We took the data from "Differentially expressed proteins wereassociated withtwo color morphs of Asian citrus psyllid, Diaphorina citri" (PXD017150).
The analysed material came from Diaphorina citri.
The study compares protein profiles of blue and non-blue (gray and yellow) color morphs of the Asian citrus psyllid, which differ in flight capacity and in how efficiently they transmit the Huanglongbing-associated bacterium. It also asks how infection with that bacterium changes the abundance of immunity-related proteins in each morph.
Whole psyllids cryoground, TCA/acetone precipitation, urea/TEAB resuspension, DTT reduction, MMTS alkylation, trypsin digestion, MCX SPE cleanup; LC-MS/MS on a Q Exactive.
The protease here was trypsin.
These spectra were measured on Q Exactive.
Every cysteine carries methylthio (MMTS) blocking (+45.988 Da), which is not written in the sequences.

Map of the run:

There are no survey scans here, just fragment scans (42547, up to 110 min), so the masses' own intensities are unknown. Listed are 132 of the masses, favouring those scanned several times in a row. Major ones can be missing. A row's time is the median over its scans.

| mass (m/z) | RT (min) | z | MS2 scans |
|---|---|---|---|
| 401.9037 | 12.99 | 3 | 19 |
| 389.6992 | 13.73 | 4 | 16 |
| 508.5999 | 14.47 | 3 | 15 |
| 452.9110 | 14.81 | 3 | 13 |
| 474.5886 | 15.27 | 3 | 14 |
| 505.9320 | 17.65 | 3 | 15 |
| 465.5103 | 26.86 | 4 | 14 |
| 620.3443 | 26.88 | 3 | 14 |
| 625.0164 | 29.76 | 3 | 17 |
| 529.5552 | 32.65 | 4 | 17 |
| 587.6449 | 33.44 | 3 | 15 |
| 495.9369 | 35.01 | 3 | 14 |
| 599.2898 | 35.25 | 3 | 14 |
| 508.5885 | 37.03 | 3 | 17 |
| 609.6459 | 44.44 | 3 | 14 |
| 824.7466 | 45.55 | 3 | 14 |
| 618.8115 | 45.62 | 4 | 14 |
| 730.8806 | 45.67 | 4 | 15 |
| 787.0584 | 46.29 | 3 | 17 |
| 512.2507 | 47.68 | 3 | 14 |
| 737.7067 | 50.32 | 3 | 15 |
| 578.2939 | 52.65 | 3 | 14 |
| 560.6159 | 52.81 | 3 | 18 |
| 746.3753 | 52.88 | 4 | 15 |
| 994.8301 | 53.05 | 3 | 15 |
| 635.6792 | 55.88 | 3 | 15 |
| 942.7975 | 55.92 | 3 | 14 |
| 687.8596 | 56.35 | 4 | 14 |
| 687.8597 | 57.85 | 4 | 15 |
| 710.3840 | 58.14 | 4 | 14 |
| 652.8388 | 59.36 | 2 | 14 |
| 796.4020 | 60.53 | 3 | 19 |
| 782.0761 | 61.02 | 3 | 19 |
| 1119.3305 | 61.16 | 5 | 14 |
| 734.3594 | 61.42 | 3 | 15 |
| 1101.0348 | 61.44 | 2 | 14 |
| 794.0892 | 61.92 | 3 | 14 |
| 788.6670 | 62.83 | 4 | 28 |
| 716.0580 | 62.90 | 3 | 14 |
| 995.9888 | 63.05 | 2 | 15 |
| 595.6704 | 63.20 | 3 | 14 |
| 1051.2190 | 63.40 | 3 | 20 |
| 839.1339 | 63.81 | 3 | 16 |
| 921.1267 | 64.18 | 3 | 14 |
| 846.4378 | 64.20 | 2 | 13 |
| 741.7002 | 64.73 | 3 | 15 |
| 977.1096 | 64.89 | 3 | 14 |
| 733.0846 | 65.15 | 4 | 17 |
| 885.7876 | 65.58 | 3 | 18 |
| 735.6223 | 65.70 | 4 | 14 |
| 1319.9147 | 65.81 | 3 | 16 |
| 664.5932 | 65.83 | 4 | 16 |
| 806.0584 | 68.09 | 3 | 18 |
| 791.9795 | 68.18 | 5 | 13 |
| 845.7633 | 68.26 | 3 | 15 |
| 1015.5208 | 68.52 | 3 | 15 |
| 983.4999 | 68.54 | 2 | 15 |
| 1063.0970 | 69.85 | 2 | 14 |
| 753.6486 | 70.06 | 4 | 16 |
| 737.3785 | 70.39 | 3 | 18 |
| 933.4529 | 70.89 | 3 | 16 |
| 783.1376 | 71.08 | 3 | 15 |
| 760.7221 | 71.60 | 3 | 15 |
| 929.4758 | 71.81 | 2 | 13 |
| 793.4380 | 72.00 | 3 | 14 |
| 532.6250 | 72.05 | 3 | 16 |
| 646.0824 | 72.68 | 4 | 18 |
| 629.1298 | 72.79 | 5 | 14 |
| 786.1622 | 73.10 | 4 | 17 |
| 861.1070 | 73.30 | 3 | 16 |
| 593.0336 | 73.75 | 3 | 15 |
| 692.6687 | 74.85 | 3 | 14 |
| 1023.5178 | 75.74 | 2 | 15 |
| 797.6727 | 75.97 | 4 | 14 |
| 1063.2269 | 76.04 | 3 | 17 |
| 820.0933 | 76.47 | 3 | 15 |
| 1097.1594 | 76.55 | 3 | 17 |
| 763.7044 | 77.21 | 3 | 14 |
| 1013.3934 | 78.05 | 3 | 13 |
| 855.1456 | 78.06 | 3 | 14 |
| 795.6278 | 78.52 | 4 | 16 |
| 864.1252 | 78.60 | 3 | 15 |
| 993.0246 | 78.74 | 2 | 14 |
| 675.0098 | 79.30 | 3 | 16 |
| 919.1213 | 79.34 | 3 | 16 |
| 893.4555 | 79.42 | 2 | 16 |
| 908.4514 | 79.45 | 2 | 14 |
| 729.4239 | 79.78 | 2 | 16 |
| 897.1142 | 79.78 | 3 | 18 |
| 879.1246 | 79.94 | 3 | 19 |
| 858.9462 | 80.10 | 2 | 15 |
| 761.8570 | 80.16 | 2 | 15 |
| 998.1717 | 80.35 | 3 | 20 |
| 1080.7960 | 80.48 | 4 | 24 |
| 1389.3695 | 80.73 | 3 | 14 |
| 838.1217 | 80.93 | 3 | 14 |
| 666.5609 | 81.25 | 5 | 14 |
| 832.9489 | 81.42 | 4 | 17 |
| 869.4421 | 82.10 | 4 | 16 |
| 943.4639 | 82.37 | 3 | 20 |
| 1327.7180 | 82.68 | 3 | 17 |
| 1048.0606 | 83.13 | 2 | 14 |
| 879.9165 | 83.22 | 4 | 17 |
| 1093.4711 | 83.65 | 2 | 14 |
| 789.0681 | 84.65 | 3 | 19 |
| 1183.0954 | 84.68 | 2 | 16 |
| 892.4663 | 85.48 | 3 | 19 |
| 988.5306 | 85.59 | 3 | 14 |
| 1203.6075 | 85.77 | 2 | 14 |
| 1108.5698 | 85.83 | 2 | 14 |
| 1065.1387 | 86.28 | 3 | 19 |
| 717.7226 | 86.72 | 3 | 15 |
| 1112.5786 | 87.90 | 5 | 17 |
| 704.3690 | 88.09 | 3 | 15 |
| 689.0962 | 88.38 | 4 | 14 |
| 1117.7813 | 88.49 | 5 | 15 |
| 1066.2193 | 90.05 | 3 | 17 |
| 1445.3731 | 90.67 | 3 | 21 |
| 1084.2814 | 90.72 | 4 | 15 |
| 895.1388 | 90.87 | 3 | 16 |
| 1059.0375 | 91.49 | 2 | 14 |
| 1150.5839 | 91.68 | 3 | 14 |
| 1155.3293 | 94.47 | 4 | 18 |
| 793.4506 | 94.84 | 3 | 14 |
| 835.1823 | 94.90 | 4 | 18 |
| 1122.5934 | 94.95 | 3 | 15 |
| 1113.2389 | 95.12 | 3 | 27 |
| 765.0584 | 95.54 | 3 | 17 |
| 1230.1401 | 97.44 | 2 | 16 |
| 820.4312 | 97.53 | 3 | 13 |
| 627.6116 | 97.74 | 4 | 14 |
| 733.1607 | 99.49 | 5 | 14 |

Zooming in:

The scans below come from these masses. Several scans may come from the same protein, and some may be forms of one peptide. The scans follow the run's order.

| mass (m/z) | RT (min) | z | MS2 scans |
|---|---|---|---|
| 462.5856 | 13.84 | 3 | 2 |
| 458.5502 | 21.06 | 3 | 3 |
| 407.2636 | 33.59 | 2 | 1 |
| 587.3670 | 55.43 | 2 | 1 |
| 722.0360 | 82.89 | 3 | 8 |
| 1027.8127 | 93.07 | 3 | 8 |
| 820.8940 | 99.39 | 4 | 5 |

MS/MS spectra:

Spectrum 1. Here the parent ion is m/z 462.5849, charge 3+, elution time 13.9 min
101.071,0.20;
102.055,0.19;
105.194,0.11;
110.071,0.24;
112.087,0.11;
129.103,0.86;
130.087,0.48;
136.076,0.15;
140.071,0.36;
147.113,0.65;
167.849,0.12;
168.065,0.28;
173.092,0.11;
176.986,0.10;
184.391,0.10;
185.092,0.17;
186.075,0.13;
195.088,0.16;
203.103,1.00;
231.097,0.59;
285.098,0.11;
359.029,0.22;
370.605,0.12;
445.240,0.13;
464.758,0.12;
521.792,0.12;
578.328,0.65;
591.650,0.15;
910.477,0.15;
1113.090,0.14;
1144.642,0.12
Identified fragments:
- imm. E, 102.055
- imm. R-NH3, 112.087
- y1-H2O, 129.103
- y1-NH3, 130.087
- y1, 147.113
- int AT, 173.092
- a2, 203.103
- b2, 231.097
- y9 2+, 464.758
- y10 2+, 521.792
- y11 2+, 578.328
Peptide call: TEINRPEAGATVK
Confidence: fairly confident, 90%
Source protein: Heterogeneous nuclear ribonucleoprotein A1, A2/B1 homolog (LOC103520609, A0A3Q0JJX8)

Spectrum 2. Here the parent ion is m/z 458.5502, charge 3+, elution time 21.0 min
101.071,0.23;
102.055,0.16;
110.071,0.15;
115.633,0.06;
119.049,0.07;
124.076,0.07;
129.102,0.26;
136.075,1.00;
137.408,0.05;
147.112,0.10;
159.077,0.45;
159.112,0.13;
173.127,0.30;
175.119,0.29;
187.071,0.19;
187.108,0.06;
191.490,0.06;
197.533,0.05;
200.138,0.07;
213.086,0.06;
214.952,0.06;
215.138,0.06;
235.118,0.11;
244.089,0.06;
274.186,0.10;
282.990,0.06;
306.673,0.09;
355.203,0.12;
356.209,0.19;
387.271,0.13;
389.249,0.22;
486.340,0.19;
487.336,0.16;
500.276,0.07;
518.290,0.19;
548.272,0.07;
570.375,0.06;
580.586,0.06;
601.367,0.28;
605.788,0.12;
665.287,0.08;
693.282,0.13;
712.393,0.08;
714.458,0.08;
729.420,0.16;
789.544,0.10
Identified fragments:
- imm. E, 102.055
- imm. Y, 136.075
- y1, 175.119
- y3, 389.249
- y4-H2O, 500.276
- y4, 518.290
- y8 2+, 548.272
- y9 2+, 605.788
- a5, 665.287
- b5, 693.282
Peptide call: YDREEYETLR
Confidence: confident, 99%
Source protein: Large ribosomal subunit protein uL16 (LOC103508448, A0A3Q0IWT8)

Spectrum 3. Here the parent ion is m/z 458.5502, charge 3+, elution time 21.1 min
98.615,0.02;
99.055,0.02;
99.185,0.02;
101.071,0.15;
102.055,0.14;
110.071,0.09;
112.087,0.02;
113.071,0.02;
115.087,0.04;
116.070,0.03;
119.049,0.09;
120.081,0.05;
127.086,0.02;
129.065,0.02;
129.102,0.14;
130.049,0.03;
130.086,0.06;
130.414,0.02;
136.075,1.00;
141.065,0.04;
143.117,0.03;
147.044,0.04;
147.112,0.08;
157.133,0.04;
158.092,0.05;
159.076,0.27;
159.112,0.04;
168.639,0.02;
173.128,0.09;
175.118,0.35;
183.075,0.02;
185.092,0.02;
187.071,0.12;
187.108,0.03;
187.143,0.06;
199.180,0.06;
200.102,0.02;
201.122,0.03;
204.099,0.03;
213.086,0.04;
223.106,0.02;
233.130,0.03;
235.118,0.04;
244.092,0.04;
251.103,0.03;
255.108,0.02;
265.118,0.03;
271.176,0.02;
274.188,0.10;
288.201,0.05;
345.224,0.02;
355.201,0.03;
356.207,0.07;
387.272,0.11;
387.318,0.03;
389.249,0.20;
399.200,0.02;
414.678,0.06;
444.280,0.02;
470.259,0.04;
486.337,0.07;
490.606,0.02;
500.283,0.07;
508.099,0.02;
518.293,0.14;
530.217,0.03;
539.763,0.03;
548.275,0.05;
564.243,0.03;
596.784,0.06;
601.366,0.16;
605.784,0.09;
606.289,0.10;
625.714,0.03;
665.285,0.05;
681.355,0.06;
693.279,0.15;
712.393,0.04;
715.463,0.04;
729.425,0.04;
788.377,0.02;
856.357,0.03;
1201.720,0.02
Same precursor as scan 2 and at about the same time. Recurring here: scan 2's b5, y1, y3, y4, y8 2+ and y9 2+.
Identified fragments:
- imm. E, 102.055
- imm. R-NH3, 112.087
- imm. Y, 136.075
- y1-NH3, 158.092
- y1, 175.118
- a2, 251.103
- y2-NH3, 271.176
- y2, 288.201
- y3, 389.249
- y4-H2O, 500.283
- y4, 518.293
- int DREE, 530.217
- y8-NH3 2+, 539.763
- y8 2+, 548.275
- b4, 564.243
- y9-H2O 2+, 596.784
- y9 2+, 605.784
- y9 2+ 13C, 606.289
- a5, 665.285
- y5, 681.355
- b5, 693.279
- b6, 856.357
Peptide call: YDREEYETLR
Confidence: confident, 99%
Source protein: Large ribosomal subunit protein uL16 (LOC103508448, A0A3Q0IWT8)

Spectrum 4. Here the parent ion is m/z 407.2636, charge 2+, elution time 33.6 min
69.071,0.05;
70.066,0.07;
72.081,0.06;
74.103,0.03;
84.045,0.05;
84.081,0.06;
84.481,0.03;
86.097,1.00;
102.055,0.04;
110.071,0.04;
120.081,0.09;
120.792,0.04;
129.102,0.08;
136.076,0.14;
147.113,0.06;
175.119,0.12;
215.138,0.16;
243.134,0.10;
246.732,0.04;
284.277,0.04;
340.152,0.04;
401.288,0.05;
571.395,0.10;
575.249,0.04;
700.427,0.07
Identified fragments:
- imm. V, 72.081
- imm. E-H2O, 84.045
- imm. L/I, 86.097
- imm. E, 102.055
- y1, 175.119
- a2, 215.138
- b2, 243.134
- y3, 401.288
- y5, 571.395
Peptide call: IEAVLLR
Confidence: fairly confident, 90%
Source protein: NADH dehydrogenase [ubiquinone] 1 beta subcomplex subunit 9 (LOC103517602, A0A1S3DH47)

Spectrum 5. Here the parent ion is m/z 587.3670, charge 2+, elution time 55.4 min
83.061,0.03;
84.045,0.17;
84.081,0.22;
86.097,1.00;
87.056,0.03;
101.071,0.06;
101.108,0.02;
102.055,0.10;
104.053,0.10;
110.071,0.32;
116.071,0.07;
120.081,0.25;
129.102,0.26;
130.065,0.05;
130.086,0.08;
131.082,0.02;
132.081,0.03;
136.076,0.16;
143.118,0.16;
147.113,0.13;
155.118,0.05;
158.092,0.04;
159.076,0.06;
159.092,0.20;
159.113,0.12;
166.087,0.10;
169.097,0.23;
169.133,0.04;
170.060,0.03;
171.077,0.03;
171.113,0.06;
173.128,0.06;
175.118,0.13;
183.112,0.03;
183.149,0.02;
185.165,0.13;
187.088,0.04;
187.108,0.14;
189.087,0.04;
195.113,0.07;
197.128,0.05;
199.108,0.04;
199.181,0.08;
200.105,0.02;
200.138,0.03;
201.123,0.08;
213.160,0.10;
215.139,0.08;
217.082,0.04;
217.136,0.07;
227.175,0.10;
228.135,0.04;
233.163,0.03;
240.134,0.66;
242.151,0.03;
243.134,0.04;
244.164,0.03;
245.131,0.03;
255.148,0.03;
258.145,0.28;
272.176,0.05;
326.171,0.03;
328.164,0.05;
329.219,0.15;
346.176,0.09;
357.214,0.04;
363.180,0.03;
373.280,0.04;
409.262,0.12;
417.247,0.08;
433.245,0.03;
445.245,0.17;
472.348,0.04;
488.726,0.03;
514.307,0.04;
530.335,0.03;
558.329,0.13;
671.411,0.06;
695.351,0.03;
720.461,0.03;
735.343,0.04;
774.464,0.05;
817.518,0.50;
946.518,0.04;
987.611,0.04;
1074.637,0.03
Identified fragments:
- imm. K-NH3, 84.081
- imm. L/I, 86.097
- imm. K, 101.108
- imm. F, 120.081
- y1-H2O, 129.102
- y1-NH3, 130.086
- int SA-CO, 131.082
- int AV-CO, 143.118
- y1, 147.113
- int SA, 159.076
- a2, 159.113
- b2-H2O, 169.097
- int VP-CO, 169.133
- int AV, 171.113
- int VI-CO, 185.165
- b2, 187.108
- int VP, 197.128
- int PT, 199.108
- int IL-CO, 199.181
- int VI, 213.160
- int IL, 227.175
- b3-H2O, 240.134
- b3, 258.145
- int PTF-H2O, 328.164
- a4, 329.219
- int PTF, 346.176
- b4, 357.214
- y3, 373.280
- y7 2+, 409.262
- int VPTF, 445.245
- y4, 472.348
- int PTFVI, 558.329
- int PTFVIL, 671.411
- y6, 720.461
- y7, 817.518
- y9, 987.611
Peptide call: VSAVPTFVILK
Confidence: confident, 99%
Source protein: Glutaredoxin-3-like (LOC103513771, A0A1S3D8V0)

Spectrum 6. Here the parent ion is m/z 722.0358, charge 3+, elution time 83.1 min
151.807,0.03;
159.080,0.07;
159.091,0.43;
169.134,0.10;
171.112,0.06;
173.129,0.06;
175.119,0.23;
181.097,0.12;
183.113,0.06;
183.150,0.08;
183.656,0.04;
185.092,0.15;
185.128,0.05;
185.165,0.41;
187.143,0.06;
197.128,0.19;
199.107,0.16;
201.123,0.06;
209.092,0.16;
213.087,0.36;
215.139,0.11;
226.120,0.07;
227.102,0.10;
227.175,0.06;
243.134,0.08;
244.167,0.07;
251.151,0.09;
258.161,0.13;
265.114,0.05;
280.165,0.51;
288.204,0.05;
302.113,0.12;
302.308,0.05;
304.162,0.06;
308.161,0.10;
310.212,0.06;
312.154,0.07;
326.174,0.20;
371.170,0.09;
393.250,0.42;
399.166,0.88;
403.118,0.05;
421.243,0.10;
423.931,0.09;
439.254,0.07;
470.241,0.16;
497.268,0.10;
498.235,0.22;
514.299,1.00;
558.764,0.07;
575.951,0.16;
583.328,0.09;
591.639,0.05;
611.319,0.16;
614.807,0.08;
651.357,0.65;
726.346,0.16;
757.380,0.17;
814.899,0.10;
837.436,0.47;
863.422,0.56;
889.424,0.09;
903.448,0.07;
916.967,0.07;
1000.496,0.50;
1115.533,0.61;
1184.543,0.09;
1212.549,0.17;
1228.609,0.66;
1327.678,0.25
Identified fragments:
- imm. W, 159.091
- int PV-CO, 169.134
- y1, 175.119
- int PD-CO, 185.092
- int PV, 197.128
- a2, 199.107
- b2-H2O, 209.092
- int PD, 213.087
- int LE-CO, 215.139
- b2, 227.102
- int LE, 243.134
- int DW, 302.113
- y2, 304.162
- b3-H2O, 308.161
- int PVI, 310.212
- b3, 326.174
- int PDW, 399.166
- b4-H2O, 421.243
- b4, 439.254
- y4-NH3, 497.268
- int PDWV, 498.235
- y4, 514.299
- int PDWVL, 611.319
- y9 2+, 614.807
- y5, 651.357
- int PDWVLD, 726.346
- y11 2+, 757.380
- y12 2+, 814.899
- y6, 837.436
- y13 2+, 863.422
- y7, 1000.496
- y8, 1115.533
- y9, 1228.609
Peptide call: EPVIPDWVLDYWHPLER
Confidence: confident, 99%
Source protein: NADH dehydrogenase [ubiquinone] 1 beta subcomplex subunit 9 (LOC103517602, A0A1S3DH47)

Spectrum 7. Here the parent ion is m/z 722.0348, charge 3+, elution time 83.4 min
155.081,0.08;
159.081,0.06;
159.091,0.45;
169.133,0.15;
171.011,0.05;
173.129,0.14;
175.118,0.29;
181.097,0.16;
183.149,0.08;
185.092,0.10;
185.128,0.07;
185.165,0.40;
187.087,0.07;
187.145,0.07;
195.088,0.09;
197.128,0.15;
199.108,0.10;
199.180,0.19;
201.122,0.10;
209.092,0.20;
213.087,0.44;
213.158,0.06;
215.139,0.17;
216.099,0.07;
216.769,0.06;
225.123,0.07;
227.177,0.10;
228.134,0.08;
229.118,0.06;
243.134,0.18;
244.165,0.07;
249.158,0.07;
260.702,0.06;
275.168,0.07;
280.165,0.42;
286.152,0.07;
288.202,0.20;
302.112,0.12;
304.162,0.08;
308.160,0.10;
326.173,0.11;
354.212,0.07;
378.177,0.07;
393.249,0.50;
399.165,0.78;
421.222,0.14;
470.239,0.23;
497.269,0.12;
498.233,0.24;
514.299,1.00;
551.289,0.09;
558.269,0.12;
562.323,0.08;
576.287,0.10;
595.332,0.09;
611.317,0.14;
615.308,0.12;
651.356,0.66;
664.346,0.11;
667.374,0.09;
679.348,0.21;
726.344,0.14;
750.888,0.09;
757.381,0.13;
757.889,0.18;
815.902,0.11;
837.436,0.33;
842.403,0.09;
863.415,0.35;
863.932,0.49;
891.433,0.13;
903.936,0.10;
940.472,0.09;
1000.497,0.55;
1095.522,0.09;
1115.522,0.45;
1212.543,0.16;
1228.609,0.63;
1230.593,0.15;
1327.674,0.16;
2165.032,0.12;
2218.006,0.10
The same precursor as scan 6 and at about the same time. The peaks in common include that scan's y4, y5, y6, y7, y8, y9, y11 2+ and y13 2+.
Identified fragments:
- imm. W, 159.091
- y1, 175.118
- a2, 199.108
- b2-H2O, 209.092
- y2-H2O, 286.152
- y2, 304.162
- b3-H2O, 308.160
- b3, 326.173
- int PDW, 399.165
- y4-NH3, 497.269
- int PDWV, 498.233
- y4, 514.299
- y8 2+, 558.269
- int PDWVL, 611.317
- y5, 651.356
- y10 2+, 664.346
- int PDWVLD, 726.344
- y11 2+, 757.381
- y11 2+ 13C, 757.889
- y6, 837.436
- y13 2+, 863.415
- y7, 1000.497
- y8, 1115.522
- y9, 1228.609
- b11, 1327.674
Peptide call: EPVIPDWVLDYWHPLER
Confidence: confident, 99%
Source protein: NADH dehydrogenase [ubiquinone] 1 beta subcomplex subunit 9 (LOC103517602, A0A1S3DH47)

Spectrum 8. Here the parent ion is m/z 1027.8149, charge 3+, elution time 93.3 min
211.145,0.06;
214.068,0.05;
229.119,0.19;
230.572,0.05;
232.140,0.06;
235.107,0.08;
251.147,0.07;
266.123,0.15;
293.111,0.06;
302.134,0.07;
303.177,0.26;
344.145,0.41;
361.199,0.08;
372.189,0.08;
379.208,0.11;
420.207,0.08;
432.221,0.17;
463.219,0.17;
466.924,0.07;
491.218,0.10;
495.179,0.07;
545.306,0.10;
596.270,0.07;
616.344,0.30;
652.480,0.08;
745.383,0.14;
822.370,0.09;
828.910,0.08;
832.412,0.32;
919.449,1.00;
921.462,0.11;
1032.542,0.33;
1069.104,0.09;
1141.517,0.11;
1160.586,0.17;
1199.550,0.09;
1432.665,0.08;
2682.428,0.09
Identified fragments:
- int PL, 211.145
- b2, 229.119
- y2, 232.140
- int EY, 293.111
- int VSD, 302.134
- y3, 303.177
- b3, 344.145
- y4, 432.221
- a4, 463.219
- b4, 491.218
- y5, 545.306
- int PLCVH, 596.270
- y6, 616.344
- y7, 745.383
- y8, 832.412
- y9, 919.449
- y10, 1032.542
- y11, 1160.586
- b10, 1199.550
Peptide call: VEDFPLCVHLVSDEYEQLSSEALEAGR
Confidence: confident, 99%
Source protein: Large ribosomal subunit protein uL16 (LOC103508448, A0A3Q0IWT8)

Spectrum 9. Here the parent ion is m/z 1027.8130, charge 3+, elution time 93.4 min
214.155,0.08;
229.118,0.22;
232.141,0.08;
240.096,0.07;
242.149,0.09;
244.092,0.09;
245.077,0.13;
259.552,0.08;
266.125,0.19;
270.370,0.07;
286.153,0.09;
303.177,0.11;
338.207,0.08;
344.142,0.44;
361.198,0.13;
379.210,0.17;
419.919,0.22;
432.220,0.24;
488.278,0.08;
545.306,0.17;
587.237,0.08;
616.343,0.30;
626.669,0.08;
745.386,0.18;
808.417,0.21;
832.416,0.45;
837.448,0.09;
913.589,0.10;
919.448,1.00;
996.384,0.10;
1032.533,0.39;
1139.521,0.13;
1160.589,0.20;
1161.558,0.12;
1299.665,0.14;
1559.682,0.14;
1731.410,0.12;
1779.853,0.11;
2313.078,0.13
The same precursor as scan 8 and at about the same time. Recurring here: scan 8's y4, y5, y6, y7, y8, y9, y10 and y11.
Identified fragments:
- int QL-CO, 214.155
- b2, 229.118
- y2, 232.141
- int QL, 242.149
- int ED, 245.077
- y3-NH3, 286.153
- y3, 303.177
- b3, 344.142
- y4, 432.220
- y5, 545.306
- y6, 616.343
- y7, 745.386
- y8, 832.416
- y9, 919.448
- y10, 1032.533
- y11, 1160.589
Peptide call: VEDFPLCVHLVSDEYEQLSSEALEAGR
Confidence: fairly confident, 90%
Source protein: Large ribosomal subunit protein uL16 (LOC103508448, A0A3Q0IWT8)

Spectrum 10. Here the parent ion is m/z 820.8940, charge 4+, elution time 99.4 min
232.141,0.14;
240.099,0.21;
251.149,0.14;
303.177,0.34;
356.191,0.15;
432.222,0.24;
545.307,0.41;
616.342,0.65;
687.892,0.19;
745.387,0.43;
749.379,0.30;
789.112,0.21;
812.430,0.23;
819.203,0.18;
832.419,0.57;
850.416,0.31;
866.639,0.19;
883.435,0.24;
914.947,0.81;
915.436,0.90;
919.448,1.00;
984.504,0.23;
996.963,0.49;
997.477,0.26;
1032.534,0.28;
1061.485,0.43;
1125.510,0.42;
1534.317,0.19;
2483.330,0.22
Relative to scan 8, the neutral mass is about 199.12 Da heavier. Recurring here: scan 8's y3, y4, y5, y6, y7, y8, y9 and y10.
Identified fragments:
- y2, 232.141
- int HL, 251.149
- y3, 303.177
- y4, 432.222
- y5, 545.307
- y6, 616.342
- y7, 745.387
- b13 2+, 749.379
- y8, 832.419
- b15 2+, 850.416
- y9, 919.448
- y10, 1032.534
Peptide call: AKVEDFPLCVHLVSDEYEQLSSEALEAGR
Confidence: fairly confident, 90%
Source protein: Large ribosomal subunit protein uL16 (LOC103508448, A0A3Q0IWT8)

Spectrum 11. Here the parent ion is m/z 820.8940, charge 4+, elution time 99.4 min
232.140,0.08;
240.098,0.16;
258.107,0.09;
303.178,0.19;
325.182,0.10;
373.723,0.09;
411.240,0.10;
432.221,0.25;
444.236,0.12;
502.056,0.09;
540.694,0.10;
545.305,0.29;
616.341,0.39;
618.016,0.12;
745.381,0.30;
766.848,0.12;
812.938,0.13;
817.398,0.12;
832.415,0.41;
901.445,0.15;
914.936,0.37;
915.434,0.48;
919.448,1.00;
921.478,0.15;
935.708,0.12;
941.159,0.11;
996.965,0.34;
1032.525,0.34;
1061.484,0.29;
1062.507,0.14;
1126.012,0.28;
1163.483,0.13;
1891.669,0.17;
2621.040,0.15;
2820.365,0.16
Same precursor as scan 10 and at about the same time. Recurring here: that scan's y3, y4, y5, y6, y7, y8, y9 and y10.
Identified fragments:
- y2, 232.140
- int EQ-H2O, 240.098
- int EQ, 258.107
- y3, 303.178
- y4, 432.221
- y5, 545.305
- y6, 616.341
- y7, 745.381
- y8, 832.415
- y9-H2O, 901.445
- b16 2+, 914.936
- b16 2+ 13C, 915.434
- y9, 919.448
- y10, 1032.525
Peptide call: AKVEDFPLCVHLVSDEYEQLSSEALEAGR
Confidence: fairly confident, 90%
Source protein: Large ribosomal subunit protein uL16 (LOC103508448, A0A3Q0IWT8)

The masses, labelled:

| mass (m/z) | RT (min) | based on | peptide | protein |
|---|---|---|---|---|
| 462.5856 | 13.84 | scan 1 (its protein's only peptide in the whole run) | TEINRPEAGATVK | Heterogeneous nuclear ribonucleoprotein A1, A2/B1 homolog (A0A3Q0JJX8) (rests on one peptide) |
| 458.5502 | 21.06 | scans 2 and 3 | YDREEYETLR | Large ribosomal subunit protein uL16 (A0A3Q0IWT8) |
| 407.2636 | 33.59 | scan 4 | IEAVLLR | NADH dehydrogenase [ubiquinone] 1 beta subcomplex subunit 9 (A0A1S3DH47) |
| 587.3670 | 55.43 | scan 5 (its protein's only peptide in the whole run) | VSAVPTFVILK | Glutaredoxin-3-like (A0A1S3D8V0) (rests on one peptide) |
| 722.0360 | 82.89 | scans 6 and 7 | EPVIPDWVLDYWHPLER | NADH dehydrogenase [ubiquinone] 1 beta subcomplex subunit 9 (A0A1S3DH47) |
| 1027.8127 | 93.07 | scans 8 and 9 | VEDFPLCVHLVSDEYEQLSSEALEAGR | Large ribosomal subunit protein uL16 (A0A3Q0IWT8) |
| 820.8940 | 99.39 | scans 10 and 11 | AKVEDFPLCVHLVSDEYEQLSSEALEAGR | Large ribosomal subunit protein uL16 (A0A3Q0IWT8) |

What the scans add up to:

- Scans 2, 3, 8, 9, 10 and 11: 3 peptides of Large ribosomal subunit protein uL16 (LOC103508448, A0A3Q0IWT8). These scans cover residues 47-75 and 182-191 of its 225 residues.
- Scans 4, 6 and 7: 2 peptides of NADH dehydrogenase [ubiquinone] 1 beta subcomplex subunit 9 (LOC103517602, A0A1S3DH47). These scans cover residues 16-22 and 71-87 of its 122 residues.